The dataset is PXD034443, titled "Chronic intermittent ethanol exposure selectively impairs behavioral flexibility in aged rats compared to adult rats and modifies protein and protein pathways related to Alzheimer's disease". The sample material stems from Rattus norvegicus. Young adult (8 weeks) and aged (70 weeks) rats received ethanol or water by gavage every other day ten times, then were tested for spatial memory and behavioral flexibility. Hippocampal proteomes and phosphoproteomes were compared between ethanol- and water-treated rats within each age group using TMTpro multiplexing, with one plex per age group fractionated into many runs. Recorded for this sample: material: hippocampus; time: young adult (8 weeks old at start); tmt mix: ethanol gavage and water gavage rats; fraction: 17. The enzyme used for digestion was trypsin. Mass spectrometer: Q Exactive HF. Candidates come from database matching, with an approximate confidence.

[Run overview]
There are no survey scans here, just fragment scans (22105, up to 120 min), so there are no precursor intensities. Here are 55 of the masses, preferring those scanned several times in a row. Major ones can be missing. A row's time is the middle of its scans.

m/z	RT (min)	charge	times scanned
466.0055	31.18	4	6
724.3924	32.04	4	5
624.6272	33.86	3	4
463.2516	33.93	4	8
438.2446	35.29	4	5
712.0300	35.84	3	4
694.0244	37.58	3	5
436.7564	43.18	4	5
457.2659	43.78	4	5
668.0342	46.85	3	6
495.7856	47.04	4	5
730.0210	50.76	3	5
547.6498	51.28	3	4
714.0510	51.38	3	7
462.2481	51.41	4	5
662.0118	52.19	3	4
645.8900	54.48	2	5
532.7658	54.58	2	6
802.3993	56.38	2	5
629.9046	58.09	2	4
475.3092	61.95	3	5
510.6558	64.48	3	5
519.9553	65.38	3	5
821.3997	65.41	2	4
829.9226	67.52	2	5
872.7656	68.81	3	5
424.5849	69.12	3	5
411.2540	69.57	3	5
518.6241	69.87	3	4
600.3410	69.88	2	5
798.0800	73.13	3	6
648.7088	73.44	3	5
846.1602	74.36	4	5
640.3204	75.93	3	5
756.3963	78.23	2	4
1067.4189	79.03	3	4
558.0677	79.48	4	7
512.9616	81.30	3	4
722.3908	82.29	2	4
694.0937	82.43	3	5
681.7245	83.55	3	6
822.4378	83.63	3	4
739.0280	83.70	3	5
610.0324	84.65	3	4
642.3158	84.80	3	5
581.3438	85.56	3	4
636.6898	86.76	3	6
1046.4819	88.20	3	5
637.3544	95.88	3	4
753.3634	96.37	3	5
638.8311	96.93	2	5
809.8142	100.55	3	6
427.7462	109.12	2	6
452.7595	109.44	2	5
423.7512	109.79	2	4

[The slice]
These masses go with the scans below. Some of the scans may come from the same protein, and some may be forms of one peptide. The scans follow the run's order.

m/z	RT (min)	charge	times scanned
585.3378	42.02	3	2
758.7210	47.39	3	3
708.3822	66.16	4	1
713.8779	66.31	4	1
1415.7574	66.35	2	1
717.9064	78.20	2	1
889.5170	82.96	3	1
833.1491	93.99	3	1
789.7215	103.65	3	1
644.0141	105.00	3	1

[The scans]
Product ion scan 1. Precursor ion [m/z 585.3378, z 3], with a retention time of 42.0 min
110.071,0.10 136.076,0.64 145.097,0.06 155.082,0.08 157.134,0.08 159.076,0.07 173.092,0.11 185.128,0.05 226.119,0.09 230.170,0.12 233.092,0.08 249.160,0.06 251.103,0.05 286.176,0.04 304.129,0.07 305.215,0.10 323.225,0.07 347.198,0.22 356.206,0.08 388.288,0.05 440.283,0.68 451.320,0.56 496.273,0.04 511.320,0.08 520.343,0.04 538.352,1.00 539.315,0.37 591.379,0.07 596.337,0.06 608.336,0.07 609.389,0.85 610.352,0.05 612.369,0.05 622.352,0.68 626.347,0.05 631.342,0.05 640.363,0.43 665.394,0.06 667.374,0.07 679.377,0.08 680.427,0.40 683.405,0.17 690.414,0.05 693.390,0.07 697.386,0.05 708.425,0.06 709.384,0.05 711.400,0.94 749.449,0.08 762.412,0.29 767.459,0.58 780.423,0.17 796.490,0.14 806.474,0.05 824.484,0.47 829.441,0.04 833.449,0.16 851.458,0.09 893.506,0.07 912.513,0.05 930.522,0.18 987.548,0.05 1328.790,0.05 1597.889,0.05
Fragment assignments: {"451.320": "y(1) +K(tmtpro)", "538.352": "y(2) +S", "609.389": "y(3) +A", "680.427": "y(4) +A", "767.459": "y(5) +S", "930.522": "y(6) +Y", "539.315": "b(2) +(tmtpro)-YA", "640.363": "b(3) +T", "711.400": "b(4) +A", "824.484": "b(5) +L", "987.548": "b(6) +Y", "520.343": "y(2)-H2O", "591.379": "y(3)-H2O", "749.449": "y(5)-H2O", "912.513": "y(6)-H2O", "622.352": "b(3)-H2O", "693.390": "b(4)-H2O", "806.474": "b(5)-H2O", "440.283": "a(1)", "511.320": "a(2)", "612.369": "a(3)", "683.405": "a(4)", "796.490": "a(5)", "145.097": "internal AT-CO", "155.082": "internal AT-H2O", "157.134": "internal AL-CO", "159.076": "internal SA", "173.092": "internal AT", "185.128": "internal AL", "233.092": "internal YS-H2O", "251.103": "internal YS", "286.176": "internal TAL", "136.076": "Imm-Y", "305.215": "whole tag"}
Peptide matches:
#1 (tmtpro)-YATALYSAASK(tmtpro) | 99%
Protein: ATP synthase peripheral stalk subunit OSCP, mitochondrial (Atp5po, Q06647)

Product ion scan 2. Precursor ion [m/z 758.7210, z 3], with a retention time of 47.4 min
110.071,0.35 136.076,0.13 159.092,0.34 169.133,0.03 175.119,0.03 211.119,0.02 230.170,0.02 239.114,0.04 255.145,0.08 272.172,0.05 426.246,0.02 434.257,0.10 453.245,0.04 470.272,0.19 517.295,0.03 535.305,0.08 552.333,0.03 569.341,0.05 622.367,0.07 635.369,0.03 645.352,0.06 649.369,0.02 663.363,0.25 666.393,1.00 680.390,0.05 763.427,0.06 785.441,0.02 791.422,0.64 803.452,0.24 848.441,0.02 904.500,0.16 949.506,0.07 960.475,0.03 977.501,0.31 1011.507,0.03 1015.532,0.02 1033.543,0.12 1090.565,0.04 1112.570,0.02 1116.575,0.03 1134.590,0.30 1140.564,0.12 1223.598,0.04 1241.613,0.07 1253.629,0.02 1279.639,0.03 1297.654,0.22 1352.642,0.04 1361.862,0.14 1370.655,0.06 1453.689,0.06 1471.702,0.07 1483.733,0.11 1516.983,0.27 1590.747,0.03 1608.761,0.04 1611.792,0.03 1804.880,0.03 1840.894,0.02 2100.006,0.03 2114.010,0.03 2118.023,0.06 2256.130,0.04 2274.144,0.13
Fragment assignments: {"175.119": "y(1) +R", "272.172": "y(2) +P", "470.272": "y(4) +PT", "569.341": "y(5) +V", "666.393": "y(6) +P", "803.452": "y(7) +H", "904.500": "y(8) +T", "1033.543": "y(9) +E", "1134.590": "y(10) +T", "1297.654": "y(11) +Y", "1483.733": "y(12) +W", "1611.792": "y(13) +Q", "1840.894": "y(15) +TQ", "434.257": "b(1) +(tmtpro)-E", "535.305": "b(2) +T", "663.363": "b(3) +Q", "791.422": "b(4) +Q", "977.501": "b(5) +W", "1140.564": "b(6) +Y", "1241.613": "b(7) +T", "1370.655": "b(8) +E", "1471.702": "b(9) +T", "1608.761": "b(10) +H", "1804.880": "b(12) +PV", "255.145": "y(2)-NH3", "453.245": "y(4)-NH3", "649.369": "y(6)-NH3", "785.441": "y(7)-H2O", "1015.532": "y(9)-H2O", "1116.575": "y(10)-H2O", "1279.639": "y(11)-H2O", "517.295": "b(2)-H2O", "645.352": "b(3)-H2O", "960.475": "b(5)-NH3", "1223.598": "b(7)-H2O", "1352.642": "b(8)-H2O", "1453.689": "b(9)-H2O", "1590.747": "b(10)-H2O", "635.369": "a(3)", "763.427": "a(4)", "949.506": "a(5)", "1112.570": "a(6)", "2274.144": "p", "211.119": "internal TH-CO", "239.114": "internal TH", "110.071": "Imm-H", "136.076": "Imm-Y", "159.092": "Imm-W"}
Peptide matches:
#1 (tmtpro)-ETQQWYTETHPVPTPR | 99%
Protein: Semaphorin 4B (Sema4b, F1LSV0)

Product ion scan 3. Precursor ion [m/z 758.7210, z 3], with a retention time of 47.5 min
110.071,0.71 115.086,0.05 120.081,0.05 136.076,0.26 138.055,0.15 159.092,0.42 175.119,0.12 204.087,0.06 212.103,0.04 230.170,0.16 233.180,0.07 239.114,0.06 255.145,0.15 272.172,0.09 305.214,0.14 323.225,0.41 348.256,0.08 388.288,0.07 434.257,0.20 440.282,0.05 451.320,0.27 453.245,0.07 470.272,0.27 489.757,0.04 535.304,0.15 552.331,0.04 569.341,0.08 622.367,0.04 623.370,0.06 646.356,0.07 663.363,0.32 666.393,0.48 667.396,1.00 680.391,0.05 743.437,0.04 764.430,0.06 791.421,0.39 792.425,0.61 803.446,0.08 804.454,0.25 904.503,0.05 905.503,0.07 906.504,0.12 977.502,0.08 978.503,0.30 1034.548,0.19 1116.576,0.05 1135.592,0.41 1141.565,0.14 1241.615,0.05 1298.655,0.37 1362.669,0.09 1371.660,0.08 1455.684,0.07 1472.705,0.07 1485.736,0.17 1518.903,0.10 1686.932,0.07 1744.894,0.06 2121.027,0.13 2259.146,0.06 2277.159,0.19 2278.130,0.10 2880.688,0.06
Same precursor as scan 2 and at about the same time. Recurring here: that scan's b(7), y(1), y(2), y(4), y(5), y(6), y(7) and y(8).
Fragment assignments: {"175.119": "y(1) +R", "272.172": "y(2) +P", "470.272": "y(4) +PT", "569.341": "y(5) +V", "666.393": "y(6) +P", "803.446": "y(7) +H", "904.503": "y(8) +T", "434.257": "b(1) +(tmtpro)-E", "535.304": "b(2) +T", "663.363": "b(3) +Q", "791.421": "b(4) +Q", "977.502": "b(5) +W", "1241.615": "b(7) +YT", "255.145": "y(2)-NH3", "453.245": "y(4)-NH3", "1116.576": "y(10)-H2O", "110.071": "Imm-H", "136.076": "Imm-Y", "159.092": "Imm-W", "305.214": "whole tag"}
Peptide matches:
#1 (tmtpro)-ETQQWYTETHPVPTPR | 99%
Protein: Semaphorin 4B (Sema4b, F1LSV0)

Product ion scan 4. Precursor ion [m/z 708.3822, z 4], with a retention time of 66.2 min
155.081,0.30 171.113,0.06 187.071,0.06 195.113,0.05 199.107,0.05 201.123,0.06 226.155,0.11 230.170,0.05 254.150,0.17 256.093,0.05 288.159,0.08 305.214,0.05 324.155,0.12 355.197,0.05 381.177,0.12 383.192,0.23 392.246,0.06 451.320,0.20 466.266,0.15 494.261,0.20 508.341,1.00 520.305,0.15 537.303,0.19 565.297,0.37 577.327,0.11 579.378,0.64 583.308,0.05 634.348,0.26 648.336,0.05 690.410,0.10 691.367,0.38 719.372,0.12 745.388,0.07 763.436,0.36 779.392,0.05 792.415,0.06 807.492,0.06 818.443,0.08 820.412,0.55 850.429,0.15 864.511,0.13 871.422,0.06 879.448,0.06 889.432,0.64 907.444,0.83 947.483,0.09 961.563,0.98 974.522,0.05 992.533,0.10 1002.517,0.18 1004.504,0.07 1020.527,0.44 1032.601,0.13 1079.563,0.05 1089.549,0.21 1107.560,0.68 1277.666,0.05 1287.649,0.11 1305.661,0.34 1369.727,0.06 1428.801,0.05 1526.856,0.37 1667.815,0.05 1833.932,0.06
Fragment assignments: {"451.320": "y(1) +K(tmtpro)", "508.341": "y(2) +G", "579.378": "y(3) +A", "807.492": "y(5) +VE", "864.511": "y(6) +G", "961.563": "y(7) +P", "1032.601": "y(8) +A", "1428.801": "y(12)", "763.436": "y(13)^2+ +P", "392.246": "b(1) +(tmtpro)-S", "520.305": "b(2) +Q", "577.327": "b(3) +G", "634.348": "b(4) +G", "691.367": "b(5) +G", "820.412": "b(6) +E", "907.444": "b(7) +S", "1020.527": "b(8) +I", "1107.560": "b(9) +S", "1305.661": "b(11) +PT", "690.410": "y(4)-H2O", "889.432": "b(7)-H2O", "1002.517": "b(8)-H2O", "1089.549": "b(9)-H2O", "1287.649": "b(11)-H2O", "1667.815": "b(15)-H2O", "792.415": "a(6)", "879.448": "a(7)", "992.533": "a(8)", "1079.563": "a(9)", "1277.666": "a(11)", "155.081": "internal PG", "171.113": "internal GL", "187.071": "internal GE", "195.113": "internal PP", "199.107": "internal PT", "201.123": "internal SI", "254.150": "internal PGV", "324.155": "internal PPE", "381.177": "internal PPEG", "383.192": "internal SPTP", "494.261": "internal PPEGL", "565.297": "internal PPEGLA", "305.214": "whole tag"}
Peptide matches:
#1 (tmtpro)-SQGGGESISPTPPEGLAPGVEAGK(tmtpro) | 99%
Protein: Active breakpoint cluster region-related protein (Abr, A0A0G2JTR4)

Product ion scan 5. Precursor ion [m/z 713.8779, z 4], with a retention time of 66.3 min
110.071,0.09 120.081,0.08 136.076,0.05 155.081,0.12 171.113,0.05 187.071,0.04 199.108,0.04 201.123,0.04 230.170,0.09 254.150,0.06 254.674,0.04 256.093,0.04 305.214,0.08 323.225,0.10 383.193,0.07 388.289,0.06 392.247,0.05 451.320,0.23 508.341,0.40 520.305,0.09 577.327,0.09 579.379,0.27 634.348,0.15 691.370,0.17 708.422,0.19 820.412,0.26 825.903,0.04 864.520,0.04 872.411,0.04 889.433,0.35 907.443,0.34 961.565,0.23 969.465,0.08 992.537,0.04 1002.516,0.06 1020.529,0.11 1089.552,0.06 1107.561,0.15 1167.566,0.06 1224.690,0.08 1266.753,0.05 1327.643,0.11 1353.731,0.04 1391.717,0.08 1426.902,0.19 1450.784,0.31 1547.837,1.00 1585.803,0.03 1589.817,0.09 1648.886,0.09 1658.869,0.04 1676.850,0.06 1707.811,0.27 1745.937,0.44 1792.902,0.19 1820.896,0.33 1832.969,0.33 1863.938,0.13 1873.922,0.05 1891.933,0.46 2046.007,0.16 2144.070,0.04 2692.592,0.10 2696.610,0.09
Relative to scan 4, the neutral mass is about 21.98 Da heavier. The peaks in common include scan 4's b(7), b(8), b(9), y(1), y(2), y(3), y(6) and y(7). Moved by the same mass: scan 4's y(12) to 1450.784.
Fragment assignments: {"451.320": "y(1) +K(tmtpro)", "508.341": "y(2) +G", "254.674": "y(2)^2+", "579.379": "y(3) +A", "708.422": "y(4) +E", "864.520": "y(6) +GV", "961.565": "y(7) +P", "1353.731": "y(11)", "1450.784": "y(12) +P", "1547.837": "y(13) +P", "1648.886": "y(14) +T", "1745.937": "y(15) +P", "1832.969": "y(16) +S", "392.247": "b(1) +(tmtpro)-S", "520.305": "b(2) +Q", "577.327": "b(3) +G", "634.348": "b(4) +G", "691.370": "b(5) +G", "820.412": "b(6) +E", "907.443": "b(7) +S", "1020.529": "b(8) +I", "1107.561": "b(9) +S", "1707.811": "b(15)", "1820.896": "b(16) +L", "1891.933": "b(17) +A", "2046.007": "b(19) +PG", "889.433": "b(7)-H2O", "1002.516": "b(8)-H2O", "1089.552": "b(9)-H2O", "1873.922": "b(17)-H2O", "992.537": "a(8)", "1792.902": "a(16)", "1863.938": "a(17)", "155.081": "internal PG", "171.113": "internal GL", "187.071": "internal GE", "199.108": "internal PT", "201.123": "internal SI", "254.150": "internal PGV", "383.193": "internal SPTP", "305.214": "whole tag"}
Peptide matches:
#1 (tmtpro)-SQGGGESISPTPPEGLAPGVEAGK(tmtpro), carrying a sodium ion in place of a proton (+21.982 Da) at an undetermined site | 90%
Protein: Active breakpoint cluster region-related protein (Abr, A0A0G2JTR4)

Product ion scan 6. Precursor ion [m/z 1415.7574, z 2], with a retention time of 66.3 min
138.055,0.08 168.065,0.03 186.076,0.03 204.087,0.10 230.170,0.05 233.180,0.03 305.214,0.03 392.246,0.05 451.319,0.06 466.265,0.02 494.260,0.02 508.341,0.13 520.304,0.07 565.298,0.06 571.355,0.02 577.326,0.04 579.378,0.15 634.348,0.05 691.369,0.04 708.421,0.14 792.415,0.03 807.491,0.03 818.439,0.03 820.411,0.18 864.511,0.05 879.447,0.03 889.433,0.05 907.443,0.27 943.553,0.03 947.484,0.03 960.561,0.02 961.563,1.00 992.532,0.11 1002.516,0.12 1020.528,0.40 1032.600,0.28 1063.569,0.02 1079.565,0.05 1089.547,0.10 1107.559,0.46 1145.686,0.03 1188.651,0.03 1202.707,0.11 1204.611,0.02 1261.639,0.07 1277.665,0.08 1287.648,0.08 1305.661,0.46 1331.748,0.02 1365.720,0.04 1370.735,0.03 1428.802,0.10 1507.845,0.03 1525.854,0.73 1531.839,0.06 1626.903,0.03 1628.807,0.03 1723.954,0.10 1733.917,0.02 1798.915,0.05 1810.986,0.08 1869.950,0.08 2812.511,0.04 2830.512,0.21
Same neutral mass as scan 4, at another charge and at about the same time. Recurring here: scan 4's y(1), y(2), y(3), y(5), y(6), y(7), y(8) and y(12).
Fragment assignments: {"451.319": "y(1) +K(tmtpro)", "508.341": "y(2) +G", "579.378": "y(3) +A", "708.421": "y(4) +E", "807.491": "y(5) +V", "864.511": "y(6) +G", "961.563": "y(7) +P", "1032.600": "y(8) +A", "1145.686": "y(9) +L", "1202.707": "y(10) +G", "1331.748": "y(11) +E", "1428.802": "y(12) +P", "1525.854": "y(13) +P", "1626.903": "y(14) +T", "1723.954": "y(15) +P", "1810.986": "y(16) +S", "392.246": "b(1) +(tmtpro)-S", "520.304": "b(2) +Q", "577.326": "b(3) +G", "634.348": "b(4) +G", "691.369": "b(5) +G", "820.411": "b(6) +E", "907.443": "b(7) +S", "1020.528": "b(8) +I", "1107.559": "b(9) +S", "1204.611": "b(10) +P", "1305.661": "b(11) +T", "1628.807": "b(14) +PPE", "1798.915": "b(16) +GL", "1869.950": "b(17) +A", "943.553": "y(7)-H2O", "1507.845": "y(13)-H2O", "889.433": "b(7)-H2O", "1002.516": "b(8)-H2O", "1089.547": "b(9)-H2O", "1287.648": "b(11)-H2O", "792.415": "a(6)", "879.447": "a(7)", "992.532": "a(8)", "1079.565": "a(9)", "1277.665": "a(11)", "2830.512": "p", "494.260": "internal PPEGL", "565.298": "internal PPEGLA", "305.214": "whole tag"}
Peptide matches:
#1 (tmtpro)-SQGGGESISPTPPEGLAPGVEAGK(tmtpro) | 99%
Protein: Active breakpoint cluster region-related protein (Abr, A0A0G2JTR4)

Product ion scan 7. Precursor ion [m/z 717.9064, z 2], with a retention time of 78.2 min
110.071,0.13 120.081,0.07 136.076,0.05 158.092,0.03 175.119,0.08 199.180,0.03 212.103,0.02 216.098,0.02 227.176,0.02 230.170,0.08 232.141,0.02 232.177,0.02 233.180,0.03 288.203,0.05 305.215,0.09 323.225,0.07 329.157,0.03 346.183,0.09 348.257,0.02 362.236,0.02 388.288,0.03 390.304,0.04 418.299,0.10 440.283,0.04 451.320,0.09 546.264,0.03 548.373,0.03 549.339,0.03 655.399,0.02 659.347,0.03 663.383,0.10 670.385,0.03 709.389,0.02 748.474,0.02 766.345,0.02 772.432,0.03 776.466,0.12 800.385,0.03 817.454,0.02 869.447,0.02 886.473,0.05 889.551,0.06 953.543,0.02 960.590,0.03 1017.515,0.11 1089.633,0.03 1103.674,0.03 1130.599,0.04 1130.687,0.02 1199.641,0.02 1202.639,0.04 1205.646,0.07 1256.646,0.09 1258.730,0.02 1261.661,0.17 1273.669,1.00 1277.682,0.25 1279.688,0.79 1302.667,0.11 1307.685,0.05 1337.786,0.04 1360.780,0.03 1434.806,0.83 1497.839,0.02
Fragment assignments: {"175.119": "y(1) +R", "232.141": "y(2) +G", "346.183": "y(3) +N", "546.264": "y(5) +AE", "659.347": "y(6) +L", "772.432": "y(7) +L", "886.473": "y(8) +N", "1017.515": "y(9) +M", "418.299": "b(1) +(tmtpro)-L", "549.339": "b(2) +M", "663.383": "b(3) +N", "776.466": "b(4) +L", "889.551": "b(5) +L", "960.590": "b(6) +A", "1089.633": "b(7) +E", "158.092": "y(1)-NH3", "329.157": "y(3)-NH3", "869.447": "y(8)-NH3", "390.304": "a(1)", "748.474": "a(4)", "709.389": "p-NH3^2+", "1434.806": "p", "305.215": "whole tag"}
Peptide matches:
#1 (tmtpro)-LMNLLAENGR | 99%
Protein: ATP synthase peripheral stalk subunit OSCP, mitochondrial (Atp5po, Q06647)

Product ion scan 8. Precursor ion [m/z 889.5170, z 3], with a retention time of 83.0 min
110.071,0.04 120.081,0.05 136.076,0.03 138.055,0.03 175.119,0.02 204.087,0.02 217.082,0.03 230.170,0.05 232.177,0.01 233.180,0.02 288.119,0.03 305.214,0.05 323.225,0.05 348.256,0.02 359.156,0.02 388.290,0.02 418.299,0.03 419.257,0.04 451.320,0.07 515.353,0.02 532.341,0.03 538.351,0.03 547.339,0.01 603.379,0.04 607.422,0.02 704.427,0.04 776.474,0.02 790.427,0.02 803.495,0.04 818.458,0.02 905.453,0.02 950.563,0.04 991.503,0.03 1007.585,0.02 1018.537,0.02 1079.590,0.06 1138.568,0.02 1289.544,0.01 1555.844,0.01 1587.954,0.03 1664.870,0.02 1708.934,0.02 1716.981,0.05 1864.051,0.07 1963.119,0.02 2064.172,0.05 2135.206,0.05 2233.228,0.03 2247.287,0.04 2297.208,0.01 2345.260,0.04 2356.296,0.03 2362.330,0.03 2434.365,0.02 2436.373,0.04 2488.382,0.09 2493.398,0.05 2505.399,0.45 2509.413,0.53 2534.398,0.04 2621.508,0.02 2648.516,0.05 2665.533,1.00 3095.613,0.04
Fragment assignments: {"451.320": "y(1) +K(tmtpro)", "538.351": "y(2) +S", "1079.590": "y(7)", "1716.981": "y(13)", "1864.051": "y(14) +F", "1963.119": "y(15) +V", "2064.172": "y(16) +T", "2135.206": "y(17) +A", "419.257": "b(1) +(tmtpro)-N", "532.341": "b(2) +L", "603.379": "b(3) +A", "704.427": "b(4) +T", "803.495": "b(5) +V", "950.563": "b(6) +F", "1007.585": "b(7) +G", "1587.954": "b(12)", "120.081": "Imm-F", "305.214": "whole tag"}
Peptide matches:
#1 (tmtpro)-NLATVFGPTLLRPSEVESK(tmtpro) | 99%
Protein: Active breakpoint cluster region-related protein (Abr, A0A0G2JTR4)

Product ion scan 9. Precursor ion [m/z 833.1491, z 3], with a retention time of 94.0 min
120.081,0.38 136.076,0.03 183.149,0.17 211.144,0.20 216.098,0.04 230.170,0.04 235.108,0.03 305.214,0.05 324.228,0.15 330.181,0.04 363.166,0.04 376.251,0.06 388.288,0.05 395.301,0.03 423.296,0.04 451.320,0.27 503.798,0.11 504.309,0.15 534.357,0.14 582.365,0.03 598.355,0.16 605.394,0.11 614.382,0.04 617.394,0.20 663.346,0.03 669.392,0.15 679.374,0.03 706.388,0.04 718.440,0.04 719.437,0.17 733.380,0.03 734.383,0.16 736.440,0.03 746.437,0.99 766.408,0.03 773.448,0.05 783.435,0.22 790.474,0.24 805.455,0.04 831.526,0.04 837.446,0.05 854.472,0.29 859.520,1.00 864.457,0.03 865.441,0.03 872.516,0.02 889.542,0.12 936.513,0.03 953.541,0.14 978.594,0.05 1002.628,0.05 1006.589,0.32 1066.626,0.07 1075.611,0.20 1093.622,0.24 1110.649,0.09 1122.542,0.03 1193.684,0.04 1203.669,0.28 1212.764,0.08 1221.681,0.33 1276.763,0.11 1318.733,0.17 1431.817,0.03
Fragment assignments: {"451.320": "y(1) +K(tmtpro)", "598.355": "y(2) +M(ox)", "669.392": "y(3) +A", "783.435": "y(4) +N", "854.472": "y(5) +A", "953.541": "y(6) +V", "1066.626": "y(7) +L", "1276.763": "y(9) +PL", "376.251": "b(1) +(tmtpro)-A", "504.309": "b(2) +Q", "617.394": "b(3) +L", "746.437": "b(4) +E", "859.520": "b(5) +L", "1006.589": "b(6) +F", "1093.622": "b(7) +S", "1221.681": "b(8) +Q", "1318.733": "b(9) +P", "1431.817": "b(10) +L", "534.357": "y(2)-CH4SO", "605.394": "y(3)-CH4SO", "719.437": "y(4)-CH4SO", "766.408": "y(4)-NH3", "790.474": "y(5)-CH4SO", "837.446": "y(5)-NH3", "889.542": "y(6)-CH4SO", "936.513": "y(6)-NH3", "1002.628": "y(7)-CH4SO", "1212.764": "y(9)-CH4SO", "1075.611": "b(7)-H2O", "1203.669": "b(8)-H2O", "718.440": "a(4)", "831.526": "a(5)", "978.594": "a(6)", "1193.684": "a(8)", "183.149": "internal PL-CO", "211.144": "internal PL", "216.098": "internal SQ", "235.108": "internal FS", "324.228": "internal PLL", "363.166": "internal FSQ", "423.296": "internal PLLV", "120.081": "Imm-F", "305.214": "whole tag"}
Peptide matches:
#1 (tmtpro)-AQLELFSQPLLVANAM(ox)K(tmtpro) | 99%
Protein: Hyccin PI4KA lipid kinase complex subunit 2 (Hycc2, A0ABK0LQQ4)

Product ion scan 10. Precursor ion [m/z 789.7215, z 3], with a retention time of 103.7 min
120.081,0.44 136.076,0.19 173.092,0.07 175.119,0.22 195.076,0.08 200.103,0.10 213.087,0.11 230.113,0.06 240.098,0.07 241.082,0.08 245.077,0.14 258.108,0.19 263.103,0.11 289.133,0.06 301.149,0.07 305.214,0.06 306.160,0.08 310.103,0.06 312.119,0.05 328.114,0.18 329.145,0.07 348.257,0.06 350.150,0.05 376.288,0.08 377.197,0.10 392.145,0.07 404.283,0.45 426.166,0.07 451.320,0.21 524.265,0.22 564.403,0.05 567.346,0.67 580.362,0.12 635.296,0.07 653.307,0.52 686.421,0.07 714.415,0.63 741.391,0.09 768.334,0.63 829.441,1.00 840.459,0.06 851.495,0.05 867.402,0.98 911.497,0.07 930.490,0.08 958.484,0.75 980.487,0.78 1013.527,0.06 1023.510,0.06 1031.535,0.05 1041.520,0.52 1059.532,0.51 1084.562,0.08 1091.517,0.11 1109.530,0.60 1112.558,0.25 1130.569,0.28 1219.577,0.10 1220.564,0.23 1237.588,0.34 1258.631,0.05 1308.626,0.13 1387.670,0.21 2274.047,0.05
Fragment assignments: {"175.119": "y(1) +R", "306.160": "y(2) +M", "377.197": "y(3) +A", "524.265": "y(4) +F", "653.307": "y(5) +E", "768.334": "y(6) +D", "867.402": "y(7) +V", "980.487": "y(8) +I", "1109.530": "y(9) +E", "1237.588": "y(10) +Q", "1308.626": "y(11) +A", "404.283": "b(1) +(tmtpro)-V", "567.346": "b(2) +Y", "714.415": "b(3) +F", "829.441": "b(4) +D", "958.484": "b(5) +E", "1059.532": "b(6) +T", "1130.569": "b(7) +A", "1258.631": "b(8) +Q", "1387.670": "b(9) +E", "289.133": "y(2)-NH3", "635.296": "y(5)-H2O", "1091.517": "y(9)-H2O", "1219.577": "y(10)-H2O", "1220.564": "y(10)-NH3", "1041.520": "b(6)-H2O", "1112.558": "b(7)-H2O", "376.288": "a(1)", "686.421": "a(3)", "930.490": "a(5)", "1031.535": "a(6)", "173.092": "internal TA", "200.103": "internal AQ", "230.113": "internal QE-CO", "240.098": "internal QE-H2O", "245.077": "internal DE", "258.108": "internal QE", "263.103": "internal FD", "301.149": "internal TAQ", "329.145": "internal AQE", "392.145": "internal FDE", "426.166": "internal YFD", "120.081": "Imm-F", "136.076": "Imm-Y", "305.214": "whole tag"}
Peptide matches:
#1 (tmtpro)-VYFDETAQEIVDEFAMR | 99%
Protein: Protein unc-13 homolog B (Unc13b, Q62769)

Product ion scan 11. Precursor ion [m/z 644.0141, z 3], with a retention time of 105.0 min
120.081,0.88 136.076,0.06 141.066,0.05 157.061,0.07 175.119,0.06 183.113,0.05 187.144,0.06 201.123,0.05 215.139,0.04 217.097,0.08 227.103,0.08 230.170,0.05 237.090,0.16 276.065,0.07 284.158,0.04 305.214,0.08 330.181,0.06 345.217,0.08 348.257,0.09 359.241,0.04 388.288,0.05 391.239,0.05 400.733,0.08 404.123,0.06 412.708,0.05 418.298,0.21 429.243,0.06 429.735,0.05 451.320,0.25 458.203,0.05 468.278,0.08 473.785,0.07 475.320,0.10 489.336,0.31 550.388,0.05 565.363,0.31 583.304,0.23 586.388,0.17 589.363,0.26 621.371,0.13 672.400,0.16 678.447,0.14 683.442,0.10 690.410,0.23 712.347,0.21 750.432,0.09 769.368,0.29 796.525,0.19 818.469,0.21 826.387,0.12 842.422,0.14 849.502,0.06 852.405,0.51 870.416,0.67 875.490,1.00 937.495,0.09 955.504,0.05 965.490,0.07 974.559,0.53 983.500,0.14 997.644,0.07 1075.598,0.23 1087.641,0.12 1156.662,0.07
Fragment assignments: {"237.090": "y(2) +MS", "418.298": "b(1) +(tmtpro)-L", "475.320": "b(2) +G", "589.363": "b(3) +N", "690.410": "b(4) +T", "818.469": "b(5) +Q", "875.490": "b(6) +G", "974.559": "b(7) +V", "1087.641": "b(8) +I", "672.400": "b(4)-H2O", "1156.662": "b(9)-H2O", "120.081": "Imm-F", "305.214": "whole tag"}
Peptide matches:
#1 (tmtpro)-LGNTQGVISAFSTIMS | 99%
Protein: ATP synthase peripheral stalk subunit OSCP, mitochondrial (Atp5po, Q06647)

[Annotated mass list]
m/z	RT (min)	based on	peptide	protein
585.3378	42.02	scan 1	(tmtpro)-YATALYSAASK(tmtpro)	Atp5po
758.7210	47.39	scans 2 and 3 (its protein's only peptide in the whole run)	(tmtpro)-ETQQWYTETHPVPTPR	Sema4b (rests on one peptide)
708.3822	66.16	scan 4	(tmtpro)-SQGGGESISPTPPEGLAPGVEAGK(tmtpro)	Abr
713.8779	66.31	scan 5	(tmtpro)-SQGGGESISPTPPEGLAPGVEAGK(tmtpro), carrying a sodium ion in place of a proton (+21.982 Da) at an undetermined site	Abr
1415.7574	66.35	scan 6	(tmtpro)-SQGGGESISPTPPEGLAPGVEAGK(tmtpro)	Abr
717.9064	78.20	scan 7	(tmtpro)-LMNLLAENGR	Atp5po
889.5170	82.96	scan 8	(tmtpro)-NLATVFGPTLLRPSEVESK(tmtpro)	Abr
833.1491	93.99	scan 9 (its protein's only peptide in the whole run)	(tmtpro)-AQLELFSQPLLVANAM(ox)K(tmtpro)	Hycc2 (rests on one peptide)
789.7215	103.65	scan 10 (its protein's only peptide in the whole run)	(tmtpro)-VYFDETAQEIVDEFAMR	Unc13b (rests on one peptide)
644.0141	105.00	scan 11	(tmtpro)-LGNTQGVISAFSTIMS	Atp5po

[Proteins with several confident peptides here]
- Scans 1, 7 and 11: 3 peptides of ATP synthase peripheral stalk subunit OSCP, mitochondrial (Atp5po, Q06647). These scans cover residues 41-51 and 108-133 of its 213 residues.
- Scans 4, 5, 6 and 8: 2 peptides of Active breakpoint cluster region-related protein (Abr, A0A0G2JTR4). These scans cover residues 64-87 and 795-813 of its 859 residues.